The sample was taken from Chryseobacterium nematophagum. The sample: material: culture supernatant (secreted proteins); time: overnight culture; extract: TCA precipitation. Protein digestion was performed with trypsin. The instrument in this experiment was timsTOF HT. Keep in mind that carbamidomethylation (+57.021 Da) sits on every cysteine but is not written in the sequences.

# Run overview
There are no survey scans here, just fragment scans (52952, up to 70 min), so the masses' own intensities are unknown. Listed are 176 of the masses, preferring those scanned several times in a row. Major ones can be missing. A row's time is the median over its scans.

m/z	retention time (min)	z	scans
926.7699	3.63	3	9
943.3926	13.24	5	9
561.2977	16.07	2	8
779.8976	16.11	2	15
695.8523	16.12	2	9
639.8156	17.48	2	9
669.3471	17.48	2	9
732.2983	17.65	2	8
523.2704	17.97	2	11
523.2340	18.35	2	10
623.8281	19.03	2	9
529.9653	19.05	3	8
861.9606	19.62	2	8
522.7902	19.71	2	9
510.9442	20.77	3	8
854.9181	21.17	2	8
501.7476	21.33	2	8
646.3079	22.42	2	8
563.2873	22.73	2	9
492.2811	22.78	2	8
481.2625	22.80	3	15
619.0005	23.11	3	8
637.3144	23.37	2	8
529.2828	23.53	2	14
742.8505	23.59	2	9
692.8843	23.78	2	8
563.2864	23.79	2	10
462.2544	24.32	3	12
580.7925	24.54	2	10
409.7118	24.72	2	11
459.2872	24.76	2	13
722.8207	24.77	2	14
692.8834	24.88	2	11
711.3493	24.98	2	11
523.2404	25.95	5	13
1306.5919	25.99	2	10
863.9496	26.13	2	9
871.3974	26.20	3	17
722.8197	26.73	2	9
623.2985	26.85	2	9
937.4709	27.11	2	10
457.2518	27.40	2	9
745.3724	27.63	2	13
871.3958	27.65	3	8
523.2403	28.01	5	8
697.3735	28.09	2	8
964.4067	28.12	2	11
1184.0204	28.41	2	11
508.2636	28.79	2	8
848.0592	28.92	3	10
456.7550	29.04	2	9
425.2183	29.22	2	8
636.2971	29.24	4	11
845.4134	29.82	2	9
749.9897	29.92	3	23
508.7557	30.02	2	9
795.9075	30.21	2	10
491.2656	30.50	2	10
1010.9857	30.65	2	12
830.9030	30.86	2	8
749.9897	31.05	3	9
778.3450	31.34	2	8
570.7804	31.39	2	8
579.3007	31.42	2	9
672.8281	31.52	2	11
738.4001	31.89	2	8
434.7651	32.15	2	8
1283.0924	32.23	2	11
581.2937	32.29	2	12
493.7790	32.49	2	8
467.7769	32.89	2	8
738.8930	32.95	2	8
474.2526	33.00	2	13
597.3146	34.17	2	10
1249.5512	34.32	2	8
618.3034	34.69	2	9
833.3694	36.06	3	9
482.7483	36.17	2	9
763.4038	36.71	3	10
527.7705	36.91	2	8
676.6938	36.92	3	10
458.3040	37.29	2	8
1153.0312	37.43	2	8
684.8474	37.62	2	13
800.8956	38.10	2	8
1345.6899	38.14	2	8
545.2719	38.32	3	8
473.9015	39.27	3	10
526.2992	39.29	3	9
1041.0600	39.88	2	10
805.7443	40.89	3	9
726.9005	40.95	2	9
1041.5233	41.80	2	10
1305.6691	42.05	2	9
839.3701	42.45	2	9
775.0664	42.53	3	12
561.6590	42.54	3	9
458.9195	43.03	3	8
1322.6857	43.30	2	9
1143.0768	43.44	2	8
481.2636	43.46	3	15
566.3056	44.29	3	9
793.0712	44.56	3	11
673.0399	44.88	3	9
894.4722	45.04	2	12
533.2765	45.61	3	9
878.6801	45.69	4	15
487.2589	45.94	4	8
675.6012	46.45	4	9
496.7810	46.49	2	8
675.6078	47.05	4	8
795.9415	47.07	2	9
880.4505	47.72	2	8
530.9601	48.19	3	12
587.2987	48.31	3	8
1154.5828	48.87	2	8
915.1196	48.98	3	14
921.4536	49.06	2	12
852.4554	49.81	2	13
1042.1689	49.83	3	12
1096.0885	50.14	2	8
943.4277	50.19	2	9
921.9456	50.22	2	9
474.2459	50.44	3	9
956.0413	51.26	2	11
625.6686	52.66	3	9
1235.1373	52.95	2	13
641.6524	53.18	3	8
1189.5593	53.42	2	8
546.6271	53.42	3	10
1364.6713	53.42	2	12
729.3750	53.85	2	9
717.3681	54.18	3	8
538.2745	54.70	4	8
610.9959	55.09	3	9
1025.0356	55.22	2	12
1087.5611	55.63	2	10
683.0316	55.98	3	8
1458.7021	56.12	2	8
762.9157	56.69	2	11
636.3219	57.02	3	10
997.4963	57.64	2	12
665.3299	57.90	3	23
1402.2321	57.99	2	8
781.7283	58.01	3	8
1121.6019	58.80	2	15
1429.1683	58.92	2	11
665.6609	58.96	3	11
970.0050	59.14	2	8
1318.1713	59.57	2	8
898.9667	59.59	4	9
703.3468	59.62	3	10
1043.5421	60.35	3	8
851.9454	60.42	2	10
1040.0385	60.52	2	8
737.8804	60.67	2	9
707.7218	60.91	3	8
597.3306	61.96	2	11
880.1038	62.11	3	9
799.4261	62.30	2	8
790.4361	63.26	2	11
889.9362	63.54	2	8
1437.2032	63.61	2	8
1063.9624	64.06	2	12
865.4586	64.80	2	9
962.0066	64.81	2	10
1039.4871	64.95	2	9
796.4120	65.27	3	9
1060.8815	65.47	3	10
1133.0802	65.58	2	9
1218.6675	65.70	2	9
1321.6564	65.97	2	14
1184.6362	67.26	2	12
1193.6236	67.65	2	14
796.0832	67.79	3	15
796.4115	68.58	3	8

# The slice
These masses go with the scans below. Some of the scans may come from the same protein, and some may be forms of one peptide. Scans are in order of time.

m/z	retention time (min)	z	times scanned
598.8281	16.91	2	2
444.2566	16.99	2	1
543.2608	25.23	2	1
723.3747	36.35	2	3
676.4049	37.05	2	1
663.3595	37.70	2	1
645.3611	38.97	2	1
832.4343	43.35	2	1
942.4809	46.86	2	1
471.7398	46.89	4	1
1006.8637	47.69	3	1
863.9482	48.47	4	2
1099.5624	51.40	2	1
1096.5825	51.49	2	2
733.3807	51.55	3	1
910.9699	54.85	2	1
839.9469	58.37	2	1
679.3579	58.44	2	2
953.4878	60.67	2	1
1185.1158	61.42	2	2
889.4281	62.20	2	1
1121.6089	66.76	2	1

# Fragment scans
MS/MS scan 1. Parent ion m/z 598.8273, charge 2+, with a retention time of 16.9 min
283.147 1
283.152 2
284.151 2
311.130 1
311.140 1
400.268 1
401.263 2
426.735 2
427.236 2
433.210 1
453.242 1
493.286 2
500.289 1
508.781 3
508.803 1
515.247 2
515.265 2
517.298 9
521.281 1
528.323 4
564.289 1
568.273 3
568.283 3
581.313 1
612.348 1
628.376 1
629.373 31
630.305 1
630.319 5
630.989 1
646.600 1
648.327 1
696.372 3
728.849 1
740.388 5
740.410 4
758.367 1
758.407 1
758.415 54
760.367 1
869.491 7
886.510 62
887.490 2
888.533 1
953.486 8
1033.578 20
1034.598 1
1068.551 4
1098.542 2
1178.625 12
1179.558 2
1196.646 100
Interpretation: YFKETQRPK (confidence 99%)
Protein: Hypoxanthine phosphoribosyltransferase (D1631_14705, A0A3M7LBB7)
Assigned peaks:
y3	400.268
y4	528.323
y5	629.373
y6	758.415
y7	886.510
y8	1033.578
y8 2+	517.298
b2	311.140
b4	568.273
b7	953.486
y5-NH3	612.348
y6-H2O	740.410
y7-NH3	869.491
y8-NH3 2+	508.781
a2	283.147
precursor	1196.646

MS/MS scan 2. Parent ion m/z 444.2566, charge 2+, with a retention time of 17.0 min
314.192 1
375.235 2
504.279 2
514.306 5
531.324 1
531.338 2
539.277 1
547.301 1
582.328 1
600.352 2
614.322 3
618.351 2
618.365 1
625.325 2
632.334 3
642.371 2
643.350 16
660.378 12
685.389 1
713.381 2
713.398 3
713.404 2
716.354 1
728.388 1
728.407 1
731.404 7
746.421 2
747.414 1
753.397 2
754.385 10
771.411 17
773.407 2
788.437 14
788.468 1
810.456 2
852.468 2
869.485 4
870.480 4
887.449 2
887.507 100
Interpretation: VQESLRR (confidence 95%)
Protein: Urocanate hydratase (hutU, A0A3M7LAC7)
Assigned peaks:
y4	531.338
y5	660.378
y6	788.437
b6	713.398
y2-NH3	314.192
y4-NH3	514.306
y5-H2O	642.371
y5-NH3	643.350
y6-NH3	771.411
b5-H2O	539.277
precursor	887.507

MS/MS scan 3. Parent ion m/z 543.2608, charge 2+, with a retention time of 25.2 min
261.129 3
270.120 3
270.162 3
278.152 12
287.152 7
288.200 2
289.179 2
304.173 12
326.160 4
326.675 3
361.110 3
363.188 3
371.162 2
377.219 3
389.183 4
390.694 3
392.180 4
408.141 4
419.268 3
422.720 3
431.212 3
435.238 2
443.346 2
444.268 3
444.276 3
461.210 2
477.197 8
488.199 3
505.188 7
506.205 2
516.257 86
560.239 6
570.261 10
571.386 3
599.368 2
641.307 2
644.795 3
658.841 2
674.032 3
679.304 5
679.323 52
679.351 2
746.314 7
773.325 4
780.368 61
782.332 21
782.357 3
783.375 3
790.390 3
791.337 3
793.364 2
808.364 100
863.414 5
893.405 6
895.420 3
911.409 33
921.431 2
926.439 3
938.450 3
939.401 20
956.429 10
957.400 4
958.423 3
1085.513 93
Interpretation: FRPDYEMK (confidence 99%)
Protein: Urocanate hydratase (hutU, A0A3M7LAC7)
Assigned peaks:
y2	278.152
y4	570.261
y6	782.332
y7	938.450
b2	304.173
b4	516.257
b5	679.323
b6	808.364
b7	939.401
y2-NH3	261.129
y3-H2O	389.183
y7-NH3	921.431
y7-NH3 2+	461.210
b2-NH3	287.152
b6-NH3	791.337
a6	780.368
a7	911.409
precursor	1085.513
int(DYE)	408.141

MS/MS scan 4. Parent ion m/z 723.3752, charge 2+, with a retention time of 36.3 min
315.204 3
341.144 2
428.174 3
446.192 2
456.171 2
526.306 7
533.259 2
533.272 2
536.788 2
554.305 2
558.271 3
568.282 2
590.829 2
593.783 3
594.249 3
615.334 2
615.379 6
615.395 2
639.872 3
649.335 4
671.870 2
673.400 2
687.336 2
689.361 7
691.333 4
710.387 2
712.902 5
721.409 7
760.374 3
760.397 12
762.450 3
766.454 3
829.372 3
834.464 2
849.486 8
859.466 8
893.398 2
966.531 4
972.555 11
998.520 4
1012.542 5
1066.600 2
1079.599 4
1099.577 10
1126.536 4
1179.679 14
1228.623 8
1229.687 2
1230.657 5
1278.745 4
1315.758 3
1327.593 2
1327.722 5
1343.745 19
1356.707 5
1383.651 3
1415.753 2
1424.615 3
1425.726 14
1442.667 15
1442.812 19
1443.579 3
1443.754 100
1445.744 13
Interpretation: SDDGVLVAYPNPAK (confidence 90%)
Protein: T9SS C-terminal target domain-containing protein (D1632_06785, A0A3M7LBB1)
Assigned peaks:
y3	315.204
y5	526.306
y6	689.361
y7	760.397
y8	859.466
y9	972.555
b5-H2O	456.171
Probably mixed in: SKESYSFGAGLIGK [z=2] - y8 762.450, b7 829.372, y9 849.486, y10 1012.542, y11 1099.577, y12 1228.623

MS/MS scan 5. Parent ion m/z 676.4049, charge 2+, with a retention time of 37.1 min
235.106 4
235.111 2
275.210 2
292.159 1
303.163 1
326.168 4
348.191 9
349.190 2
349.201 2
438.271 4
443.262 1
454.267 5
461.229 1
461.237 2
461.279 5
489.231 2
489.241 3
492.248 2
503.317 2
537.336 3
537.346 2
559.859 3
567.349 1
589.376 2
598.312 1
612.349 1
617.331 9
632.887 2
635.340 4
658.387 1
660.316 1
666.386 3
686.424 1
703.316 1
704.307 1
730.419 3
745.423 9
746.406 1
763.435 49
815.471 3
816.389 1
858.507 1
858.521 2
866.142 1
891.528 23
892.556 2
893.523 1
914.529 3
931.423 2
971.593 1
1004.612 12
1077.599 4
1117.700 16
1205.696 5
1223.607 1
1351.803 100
Interpretation: SFLLKPEVYKK (confidence 99%)
Protein: Hypoxanthine phosphoribosyltransferase (D1631_14705, A0A3M7LBB7)
Assigned peaks:
y2	275.210
y3	438.271
y4	537.336
y5	666.386
y6	763.435
y7	891.528
y8	1004.612
y9	1117.700
y10 2+	632.887
b2	235.106
b3	348.191
b4	461.279
b5	589.376
b6	686.424
b7	815.471
b8	914.529
b9	1077.599
b10	1205.696
y6-H2O	745.423
y6-NH3	746.406
b4-H2O	443.262
precursor	1351.803
int(PEV)	326.168
int(KPEV)	454.267
int(PEVYK)	617.331

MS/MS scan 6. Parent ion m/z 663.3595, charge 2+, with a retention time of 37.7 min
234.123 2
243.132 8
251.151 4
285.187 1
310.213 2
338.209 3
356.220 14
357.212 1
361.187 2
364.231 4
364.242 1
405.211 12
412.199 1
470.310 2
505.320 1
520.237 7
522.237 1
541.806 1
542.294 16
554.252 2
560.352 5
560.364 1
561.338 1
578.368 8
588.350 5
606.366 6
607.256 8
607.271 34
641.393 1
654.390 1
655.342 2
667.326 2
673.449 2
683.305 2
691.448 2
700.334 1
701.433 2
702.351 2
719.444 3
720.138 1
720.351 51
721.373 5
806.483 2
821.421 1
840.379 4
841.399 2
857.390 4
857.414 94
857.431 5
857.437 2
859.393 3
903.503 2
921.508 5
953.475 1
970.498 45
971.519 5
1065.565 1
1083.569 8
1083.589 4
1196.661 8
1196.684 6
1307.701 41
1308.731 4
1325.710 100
Interpretation: ELLLHLSDTER (confidence 99%)
Protein: DinB family protein (D1631_07605, A0A3M7TFP7)
Assigned peaks:
y3	405.211
y4	520.237
y5	607.271
y6	720.351
y7	857.414
y8	970.498
y9	1083.589
y9 2+	542.294
y10	1196.661
b2	243.132
b3	356.220
b5	606.366
b6	719.444
b7	806.483
b8	921.508
y6-H2O	702.351
y7-NH3	840.379
y8-NH3	953.475
y9-H2O	1065.565
b3-H2O	338.209
b5-H2O	588.350
b6-H2O	701.433
b8-H2O	903.503
a5	578.368
a6	691.448
precursor	1325.710
int(LH)	251.151

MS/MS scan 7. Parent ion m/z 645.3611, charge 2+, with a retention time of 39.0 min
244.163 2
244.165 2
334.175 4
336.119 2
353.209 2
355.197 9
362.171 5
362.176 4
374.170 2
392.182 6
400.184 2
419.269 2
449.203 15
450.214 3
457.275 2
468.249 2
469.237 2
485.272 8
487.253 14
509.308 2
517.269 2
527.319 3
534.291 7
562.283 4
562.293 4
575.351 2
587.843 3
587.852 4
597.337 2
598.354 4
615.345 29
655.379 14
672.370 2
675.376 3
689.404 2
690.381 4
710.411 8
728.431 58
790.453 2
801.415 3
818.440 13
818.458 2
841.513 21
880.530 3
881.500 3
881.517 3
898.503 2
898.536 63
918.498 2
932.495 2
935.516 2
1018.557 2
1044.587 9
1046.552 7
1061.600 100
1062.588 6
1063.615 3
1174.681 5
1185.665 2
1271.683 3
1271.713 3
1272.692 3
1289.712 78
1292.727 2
Interpretation: LDYGIKEIPNK (confidence 70%); else another sequence or form (confidence 30%)
Assigned peaks:
y6	728.431
y7	841.513
y8	898.536
y9	1061.600
b3	392.182
b4	449.203
b5	562.283
b6	690.381
y8-H2O	880.530
y8-NH3	881.517
b3-H2O	374.170
b6-H2O	672.370
b7-H2O	801.415
a5	534.291
precursor	1289.712
int(YGI)	334.175
int(DYG)	336.119

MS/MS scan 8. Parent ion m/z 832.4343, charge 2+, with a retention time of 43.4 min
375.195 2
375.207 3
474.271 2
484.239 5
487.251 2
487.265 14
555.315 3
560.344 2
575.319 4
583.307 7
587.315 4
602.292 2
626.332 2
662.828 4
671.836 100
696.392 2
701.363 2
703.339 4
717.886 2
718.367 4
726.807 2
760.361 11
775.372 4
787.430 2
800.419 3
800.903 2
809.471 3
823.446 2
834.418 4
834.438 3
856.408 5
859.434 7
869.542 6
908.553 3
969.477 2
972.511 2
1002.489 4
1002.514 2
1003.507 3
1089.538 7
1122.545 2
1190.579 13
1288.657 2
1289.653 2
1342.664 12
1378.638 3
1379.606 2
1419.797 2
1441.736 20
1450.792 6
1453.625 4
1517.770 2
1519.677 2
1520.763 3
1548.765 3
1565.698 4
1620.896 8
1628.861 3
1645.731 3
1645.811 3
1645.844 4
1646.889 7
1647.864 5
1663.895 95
Interpretation: GGIFVTSGLGGMSGAQPK (confidence 90%)
Protein: Urocanate hydratase (hutU, A0A3M7LAC7)
Assigned peaks:
y6	587.315
y7	718.367
y8	775.372
y11	1002.514
y12	1089.538
y13	1190.579
y14	1289.653
b4	375.207
b5	474.271
b6	575.319
b17	1517.770
b8-H2O	701.363

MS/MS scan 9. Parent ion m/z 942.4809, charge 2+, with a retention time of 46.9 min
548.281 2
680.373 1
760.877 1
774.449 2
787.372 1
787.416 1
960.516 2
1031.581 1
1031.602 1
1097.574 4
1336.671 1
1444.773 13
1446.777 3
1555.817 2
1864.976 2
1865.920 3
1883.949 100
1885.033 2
Interpretation: YFEPHLHADLLPEFR (confidence 90%)
Protein: Urocanate hydratase (hutU, A0A3M7LAC7)
Assigned peaks:
y4	548.281
y6	774.449
y8	960.516
y9	1097.574
y12	1444.773
y13 2+	787.416
b6	787.372
b11	1336.671
y13-H2O	1555.817
precursor	1883.949

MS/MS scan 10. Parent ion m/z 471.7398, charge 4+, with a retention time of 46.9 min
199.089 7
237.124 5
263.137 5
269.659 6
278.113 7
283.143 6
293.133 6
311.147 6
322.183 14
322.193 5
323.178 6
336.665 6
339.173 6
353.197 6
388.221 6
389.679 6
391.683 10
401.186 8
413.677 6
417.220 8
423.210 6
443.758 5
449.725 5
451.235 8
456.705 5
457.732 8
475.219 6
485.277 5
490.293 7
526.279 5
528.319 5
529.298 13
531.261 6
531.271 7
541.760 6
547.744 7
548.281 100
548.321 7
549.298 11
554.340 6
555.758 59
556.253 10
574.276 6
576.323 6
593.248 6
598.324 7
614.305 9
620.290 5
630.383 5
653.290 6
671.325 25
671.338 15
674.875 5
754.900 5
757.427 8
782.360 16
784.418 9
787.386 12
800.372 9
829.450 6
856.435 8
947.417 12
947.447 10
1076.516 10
Interpretation: YFEPHLHADLLPEFR (confidence 90%)
Protein: Urocanate hydratase (hutU, A0A3M7LAC7)
Assigned peaks:
y2	322.183
y3	451.235
y4	548.281
y9 2+	549.298
b2	311.147
b6	787.386
b9 2+	555.758
y4-NH3	531.261
y6-NH3	757.427
b2-H2O	293.133
a2	283.143
int(LHA)	322.193

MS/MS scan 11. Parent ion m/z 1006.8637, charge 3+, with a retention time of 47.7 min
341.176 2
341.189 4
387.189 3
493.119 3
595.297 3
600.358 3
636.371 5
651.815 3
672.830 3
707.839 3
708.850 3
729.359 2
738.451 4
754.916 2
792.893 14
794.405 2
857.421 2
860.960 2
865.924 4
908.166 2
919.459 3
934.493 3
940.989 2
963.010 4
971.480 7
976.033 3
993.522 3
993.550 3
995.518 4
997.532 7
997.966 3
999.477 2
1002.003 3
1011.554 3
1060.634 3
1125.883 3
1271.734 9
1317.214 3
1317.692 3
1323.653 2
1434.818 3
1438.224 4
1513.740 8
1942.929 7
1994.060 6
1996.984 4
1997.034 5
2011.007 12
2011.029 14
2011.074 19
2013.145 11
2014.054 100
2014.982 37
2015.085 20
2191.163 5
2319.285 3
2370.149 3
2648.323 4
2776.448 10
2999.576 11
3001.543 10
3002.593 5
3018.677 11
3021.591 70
Interpretation: ELGSPSQ(deam)KSDDGVLVAYPNPAKDYLIIK (confidence 85%); else another sequence or form (confidence 15%)
Protein: T9SS C-terminal target domain-containing protein (D1632_06785, A0A3M7LBB1)
Assigned peaks:
y9	1060.634
y11	1271.734
y11 2+	636.371
y12	1434.818
y20	2191.163
y21	2319.285
y26	2776.448
b4	387.189
b14 2+	707.839
b15	1513.740
b16 2+	792.893
b23	2370.149
b25 2+	1323.653

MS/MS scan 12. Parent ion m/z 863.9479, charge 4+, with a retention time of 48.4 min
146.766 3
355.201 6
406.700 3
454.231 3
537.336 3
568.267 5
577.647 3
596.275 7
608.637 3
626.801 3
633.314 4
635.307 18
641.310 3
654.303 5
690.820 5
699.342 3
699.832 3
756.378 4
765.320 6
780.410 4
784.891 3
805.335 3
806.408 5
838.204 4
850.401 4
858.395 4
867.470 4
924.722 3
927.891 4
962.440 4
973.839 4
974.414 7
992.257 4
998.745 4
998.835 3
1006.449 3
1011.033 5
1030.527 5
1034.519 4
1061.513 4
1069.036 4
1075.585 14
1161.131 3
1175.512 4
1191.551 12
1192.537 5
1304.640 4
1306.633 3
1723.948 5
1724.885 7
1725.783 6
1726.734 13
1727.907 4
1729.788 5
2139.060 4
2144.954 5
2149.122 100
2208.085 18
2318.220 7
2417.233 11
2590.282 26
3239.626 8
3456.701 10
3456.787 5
Interpretation: MTFQEQIQQGIPSQLPEIKPYETSINHAPK (confidence 60%); else another sequence or form (confidence 40%)
Protein: Urocanate hydratase (hutU, A0A3M7LAC7), if the peptide is right
Assigned peaks:
y8	867.470
y19	2149.122
b6	765.320
b8	1006.449
b10	1191.551
b11	1304.640

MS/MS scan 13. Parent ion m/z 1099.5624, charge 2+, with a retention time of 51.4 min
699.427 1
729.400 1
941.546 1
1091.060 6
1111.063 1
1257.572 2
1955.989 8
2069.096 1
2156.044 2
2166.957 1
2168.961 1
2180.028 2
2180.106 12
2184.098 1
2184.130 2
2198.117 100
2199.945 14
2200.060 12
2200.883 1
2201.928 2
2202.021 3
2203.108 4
Interpretation: EIPNKFVLGYGLDYDELGR (confidence 60%); else another sequence or form (confidence 40%)
Protein: Hypoxanthine phosphoribosyltransferase (D1631_14705, A0A3M7LBB7), if the peptide is right
Assigned peaks:
y11	1257.572
y17	1955.989
y18	2069.096
b6	729.400
b8	941.546
precursor-NH3 2+	1091.060
precursor	2198.117

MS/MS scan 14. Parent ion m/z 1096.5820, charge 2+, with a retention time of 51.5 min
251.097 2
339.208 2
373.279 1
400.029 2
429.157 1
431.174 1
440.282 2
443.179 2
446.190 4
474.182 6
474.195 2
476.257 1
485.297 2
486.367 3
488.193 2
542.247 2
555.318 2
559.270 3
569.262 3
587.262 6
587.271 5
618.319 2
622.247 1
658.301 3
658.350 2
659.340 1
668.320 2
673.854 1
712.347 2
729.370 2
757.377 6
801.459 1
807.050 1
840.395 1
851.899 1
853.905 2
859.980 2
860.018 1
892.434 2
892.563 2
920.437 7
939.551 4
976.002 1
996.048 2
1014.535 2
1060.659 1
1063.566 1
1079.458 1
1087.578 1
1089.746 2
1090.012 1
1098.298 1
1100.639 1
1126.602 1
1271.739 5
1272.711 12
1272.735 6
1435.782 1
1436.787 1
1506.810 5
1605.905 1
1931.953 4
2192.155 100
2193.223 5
Relative to scan 4, this peptide measures about 746.41 Da heavier. Moved by the same mass: scan 4's y5 to 1272.711 (y11 here), y6 to 1435.782 (y12 here), y7 to 1506.810 (y13 here), y8 to 1605.905 (y14 here).
Interpretation: SDDGVLVAYPN(deam)PAKDYLIIK (confidence 80%); else another sequence or form (confidence 20%)
Protein: T9SS C-terminal target domain-containing protein (D1632_06785, A0A3M7LBB1), if the peptide is right
Assigned peaks:
y3	373.279
y4	486.367
y7	892.563
y9	1060.659
y11	1272.711
y12	1435.782
y13	1506.810
y14	1605.905
y15 2+	859.980
b5	474.182
b6	587.271
b8	757.377
b9	920.437
b16 2+	853.905
b6-H2O	569.262
b7-H2O	668.320
b19-H2O 2+	1014.535
a5	446.190
a6	559.270
precursor-H2O 2+	1087.578
precursor	2192.155
y12 iso1	1436.787

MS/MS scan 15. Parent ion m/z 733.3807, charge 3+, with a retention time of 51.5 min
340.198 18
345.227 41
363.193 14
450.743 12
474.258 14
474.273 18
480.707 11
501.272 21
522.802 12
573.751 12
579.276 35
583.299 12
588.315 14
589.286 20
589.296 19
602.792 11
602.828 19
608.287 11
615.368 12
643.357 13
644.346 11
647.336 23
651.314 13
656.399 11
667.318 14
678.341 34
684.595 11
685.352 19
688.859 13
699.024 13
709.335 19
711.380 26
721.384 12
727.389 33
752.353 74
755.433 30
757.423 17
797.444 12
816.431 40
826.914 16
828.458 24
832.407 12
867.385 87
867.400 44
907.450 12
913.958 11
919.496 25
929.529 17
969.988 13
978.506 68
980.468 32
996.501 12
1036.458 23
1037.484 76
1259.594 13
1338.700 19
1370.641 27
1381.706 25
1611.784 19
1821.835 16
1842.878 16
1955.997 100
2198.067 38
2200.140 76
Interpretation: EIPNKFVLGYGLDYDELGR (confidence 99%)
Protein: Hypoxanthine phosphoribosyltransferase (D1631_14705, A0A3M7LBB7)
Assigned peaks:
y3	345.227
y4	474.273
y5	589.296
y6	752.353
y7	867.385
y8	980.468
y9	1037.484
y12	1370.641
y17	1955.997
y17 2+	978.506
b7	828.458
y17-NH3 2+	969.988
b6-H2O	711.380
int(PNK)	340.198

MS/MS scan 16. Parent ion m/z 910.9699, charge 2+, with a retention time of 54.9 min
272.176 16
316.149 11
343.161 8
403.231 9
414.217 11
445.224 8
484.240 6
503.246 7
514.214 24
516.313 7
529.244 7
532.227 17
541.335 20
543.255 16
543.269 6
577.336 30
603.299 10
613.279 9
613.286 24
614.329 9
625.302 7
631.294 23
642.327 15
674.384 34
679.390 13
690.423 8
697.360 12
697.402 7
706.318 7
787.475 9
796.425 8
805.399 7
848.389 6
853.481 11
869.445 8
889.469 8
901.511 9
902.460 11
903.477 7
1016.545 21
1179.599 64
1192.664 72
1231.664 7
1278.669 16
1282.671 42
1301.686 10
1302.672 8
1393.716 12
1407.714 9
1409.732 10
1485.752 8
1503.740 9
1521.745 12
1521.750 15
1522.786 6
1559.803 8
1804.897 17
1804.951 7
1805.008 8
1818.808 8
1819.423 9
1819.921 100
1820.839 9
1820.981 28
Interpretation: WINEVYDNLGTLVER (confidence 99%)
Protein: Urocanate hydratase (hutU, A0A3M7LAC7)
Assigned peaks:
y3	403.231
y4	516.313
y6	674.384
y7	787.475
y8	901.511
y9	1016.545
y10	1179.599
y11	1278.669
y12	1407.714
y13	1521.750
b3	414.217
b4	543.255
b5	642.327
b6	805.399
y13-H2O	1503.740
b5-NH3	625.302
a2	272.176
a5	614.329
precursor-NH3 2+	902.460
int(NEV)	343.161
Probably mixed in: SVETDVPEIYIPIYGK [z=2] - b3 316.149, b5 532.227, y5 577.336, b6 631.294, y6 690.423, y7 853.481, y10 1192.664

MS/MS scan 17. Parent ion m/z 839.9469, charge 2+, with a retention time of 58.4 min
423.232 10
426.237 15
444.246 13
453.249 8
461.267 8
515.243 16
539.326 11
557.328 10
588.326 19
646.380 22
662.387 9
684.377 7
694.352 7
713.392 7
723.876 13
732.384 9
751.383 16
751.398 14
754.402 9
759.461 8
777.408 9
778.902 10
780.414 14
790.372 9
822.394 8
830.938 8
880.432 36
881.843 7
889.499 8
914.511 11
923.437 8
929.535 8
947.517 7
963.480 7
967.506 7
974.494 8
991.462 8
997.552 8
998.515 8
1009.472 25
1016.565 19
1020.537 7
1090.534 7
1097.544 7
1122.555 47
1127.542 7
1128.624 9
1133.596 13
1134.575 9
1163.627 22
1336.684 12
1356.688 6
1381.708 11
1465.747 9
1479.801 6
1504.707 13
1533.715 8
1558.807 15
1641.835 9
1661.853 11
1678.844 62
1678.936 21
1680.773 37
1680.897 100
Interpretation: TLQTLLEEYQWVR (confidence 99%)
Protein: DinB family protein (D1631_07605, A0A3M7TFP7)
Assigned peaks:
y4	588.326
y5	751.383
y6	880.432
y7	1009.472
y8	1122.555
y10	1336.684
b4	444.246
b5	557.328
y7-H2O	991.462
y11-H2O 2+	723.876
y12-H2O 2+	780.414
b4-H2O	426.237
b5-H2O	539.326
precursor-H2O 2+	830.938

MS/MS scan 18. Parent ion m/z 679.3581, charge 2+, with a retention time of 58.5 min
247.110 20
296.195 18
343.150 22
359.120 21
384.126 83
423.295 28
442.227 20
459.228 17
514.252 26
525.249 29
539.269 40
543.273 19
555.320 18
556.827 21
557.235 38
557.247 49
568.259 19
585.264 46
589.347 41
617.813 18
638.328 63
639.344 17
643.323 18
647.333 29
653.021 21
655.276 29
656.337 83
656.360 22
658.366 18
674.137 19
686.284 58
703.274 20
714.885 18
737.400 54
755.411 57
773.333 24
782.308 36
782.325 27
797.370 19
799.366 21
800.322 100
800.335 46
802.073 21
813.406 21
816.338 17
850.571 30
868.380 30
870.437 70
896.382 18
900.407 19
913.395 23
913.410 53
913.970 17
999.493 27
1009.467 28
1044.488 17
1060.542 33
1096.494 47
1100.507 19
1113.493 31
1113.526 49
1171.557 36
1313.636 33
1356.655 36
Interpretation: VTLPNMVDENLL (confidence 99%)
Protein: Urocanate hydratase (hutU, A0A3M7LAC7)
Assigned peaks:
y9	1044.488
b6	656.337
b7	755.411
b8	870.437
b9	999.493
b10	1113.526
b3-H2O	296.195
b6-H2O	638.328
b7-H2O	737.400
b10-NH3	1096.494
int(DEN)	359.120
int(PNMVD)	557.235
int(PNMVDE)	686.284

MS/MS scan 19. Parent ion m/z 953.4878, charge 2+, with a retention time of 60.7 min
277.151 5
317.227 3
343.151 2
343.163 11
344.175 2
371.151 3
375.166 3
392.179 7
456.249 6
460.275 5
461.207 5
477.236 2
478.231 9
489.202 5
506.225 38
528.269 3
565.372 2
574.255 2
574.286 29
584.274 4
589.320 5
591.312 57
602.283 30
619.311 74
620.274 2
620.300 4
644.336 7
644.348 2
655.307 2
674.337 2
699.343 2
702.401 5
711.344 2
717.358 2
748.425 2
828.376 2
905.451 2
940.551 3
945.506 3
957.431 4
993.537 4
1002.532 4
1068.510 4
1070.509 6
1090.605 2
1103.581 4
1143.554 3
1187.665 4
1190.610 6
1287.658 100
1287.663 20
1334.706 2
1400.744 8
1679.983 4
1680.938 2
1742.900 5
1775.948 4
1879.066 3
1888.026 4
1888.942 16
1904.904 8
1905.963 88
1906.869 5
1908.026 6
Interpretation: YLDNIPSTNWLEELAK (confidence 99%)
Protein: DinB family protein (D1631_07605, A0A3M7TFP7)
Assigned peaks:
y4	460.275
y5	589.320
y6	702.401
y8	1002.532
y9	1103.581
y10	1190.610
y11	1287.658
y11 2+	644.336
y12	1400.744
y15	1742.900
b2	277.151
b3	392.179
b4	506.225
b5	619.311
b4-NH3	489.202
b5-NH3	602.283
b6-NH3	699.343
a4	478.231
a5	591.312
precursor	1905.963
int(LDN)	343.163
int(LDNI)	456.249

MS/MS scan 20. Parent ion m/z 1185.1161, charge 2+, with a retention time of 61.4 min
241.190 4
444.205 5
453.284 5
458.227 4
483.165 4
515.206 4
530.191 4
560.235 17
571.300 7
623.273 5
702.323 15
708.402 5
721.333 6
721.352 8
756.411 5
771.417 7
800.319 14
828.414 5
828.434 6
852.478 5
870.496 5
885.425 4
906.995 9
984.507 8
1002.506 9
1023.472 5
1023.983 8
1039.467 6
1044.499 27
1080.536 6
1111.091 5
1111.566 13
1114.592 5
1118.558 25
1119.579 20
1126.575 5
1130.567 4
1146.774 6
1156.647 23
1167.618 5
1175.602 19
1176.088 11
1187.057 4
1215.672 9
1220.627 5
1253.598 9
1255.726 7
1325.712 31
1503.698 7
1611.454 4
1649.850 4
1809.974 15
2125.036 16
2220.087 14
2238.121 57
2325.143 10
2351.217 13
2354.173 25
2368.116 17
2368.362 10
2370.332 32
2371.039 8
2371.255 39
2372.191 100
Interpretation: AMEVEPNLKVTLPNMVDENLL (confidence 90%)
Protein: Urocanate hydratase (hutU, A0A3M7LAC7)
Assigned peaks:
y9	1044.499
y16	1809.974
b5	560.235
b10	1111.566
b12	1325.712
b19	2125.036
b20	2238.121
b20 2+	1119.579
b15-H2O	1649.850
b20-H2O	2220.087
precursor-H2O 2+	1176.088
int(PNLK)	453.284

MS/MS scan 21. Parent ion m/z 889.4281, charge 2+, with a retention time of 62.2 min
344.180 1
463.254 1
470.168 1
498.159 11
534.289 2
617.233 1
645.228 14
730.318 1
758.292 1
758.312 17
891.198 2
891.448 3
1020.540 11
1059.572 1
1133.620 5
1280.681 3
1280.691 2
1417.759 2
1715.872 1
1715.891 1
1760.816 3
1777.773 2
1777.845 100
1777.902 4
Interpretation: unidentified

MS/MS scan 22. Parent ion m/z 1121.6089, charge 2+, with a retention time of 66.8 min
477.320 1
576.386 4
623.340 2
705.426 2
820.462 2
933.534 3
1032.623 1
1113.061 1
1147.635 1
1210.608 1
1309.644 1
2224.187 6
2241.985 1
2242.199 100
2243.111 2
Interpretation: HIILVEDIVDTGNTVESLFK (confidence 90%)
Protein: Hypoxanthine phosphoribosyltransferase (D1631_14705, A0A3M7LBB7)
Assigned peaks:
y5	623.340
y11	1210.608
y12	1309.644
b4	477.320
b5	576.386
b6	705.426
b7	820.462
b8	933.534
b9	1032.623
b10	1147.635
precursor	2242.199

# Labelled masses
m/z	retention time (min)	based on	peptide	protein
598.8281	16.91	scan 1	YFKETQRPK	Hypoxanthine phosphoribosyltransferase (A0A3M7LBB7)
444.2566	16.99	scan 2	VQESLRR	hutU
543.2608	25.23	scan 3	FRPDYEMK	hutU
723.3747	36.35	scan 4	SDDGVLVAYPNPAK	T9SS C-terminal target domain-containing protein (A0A3M7LBB1)
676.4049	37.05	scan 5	SFLLKPEVYKK	Hypoxanthine phosphoribosyltransferase (A0A3M7LBB7)
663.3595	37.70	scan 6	ELLLHLSDTER	DinB family protein (A0A3M7TFP7)
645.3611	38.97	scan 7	LDYGIKEIPNK (uncertain)	-
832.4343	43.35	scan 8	GGIFVTSGLGGMSGAQPK	hutU
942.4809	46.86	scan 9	YFEPHLHADLLPEFR	hutU
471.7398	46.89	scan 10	YFEPHLHADLLPEFR	hutU
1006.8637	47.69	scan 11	ELGSPSQ(deam)KSDDGVLVAYPNPAKDYLIIK	T9SS C-terminal target domain-containing protein (A0A3M7LBB1)
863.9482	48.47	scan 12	MTFQEQIQQGIPSQLPEIKPYETSINHAPK (uncertain)	hutU, if the peptide is right
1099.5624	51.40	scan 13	EIPNKFVLGYGLDYDELGR (uncertain)	Hypoxanthine phosphoribosyltransferase (A0A3M7LBB7), if the peptide is right
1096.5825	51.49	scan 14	SDDGVLVAYPN(deam)PAKDYLIIK (uncertain)	T9SS C-terminal target domain-containing protein (A0A3M7LBB1), if the peptide is right
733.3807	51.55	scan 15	EIPNKFVLGYGLDYDELGR	Hypoxanthine phosphoribosyltransferase (A0A3M7LBB7)
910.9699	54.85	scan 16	WINEVYDNLGTLVER	hutU
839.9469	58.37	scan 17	TLQTLLEEYQWVR	DinB family protein (A0A3M7TFP7)
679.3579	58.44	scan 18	VTLPNMVDENLL	hutU
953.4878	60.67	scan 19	YLDNIPSTNWLEELAK	DinB family protein (A0A3M7TFP7)
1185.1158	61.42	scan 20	AMEVEPNLKVTLPNMVDENLL	hutU
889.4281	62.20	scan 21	unassigned	-
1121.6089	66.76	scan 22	HIILVEDIVDTGNTVESLFK	Hypoxanthine phosphoribosyltransferase (A0A3M7LBB7)

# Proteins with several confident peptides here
- Scans 1, 5, 15 and 22: 4 peptides of Hypoxanthine phosphoribosyltransferase (D1631_14705, A0A3M7LBB7). These scans cover residues 97-125, 131-141 and 151-169 of its 184 residues. Scan 13 may belong here too.
- Scans 2, 3, 8, 9, 10, 16, 18 and 20: 7 peptides of Urocanate hydratase (hutU, A0A3M7LAC7). These scans cover residues 50-64, 78-85, 238-255, 282-296, 371-377 and 641-661 of its 661 residues. Scan 12 may belong here too.
- Scans 4 and 11: 2 peptides of T9SS C-terminal target domain-containing protein (D1632_06785, A0A3M7LBB1). These scans cover residues 27-54 of its 116 residues. Scan 14 may belong here too.
- Scans 6, 17 and 19: 3 peptides of DinB family protein (D1631_07605, A0A3M7TFP7). These scans cover residues 11-26, 56-66 and 101-113 of its 168 residues.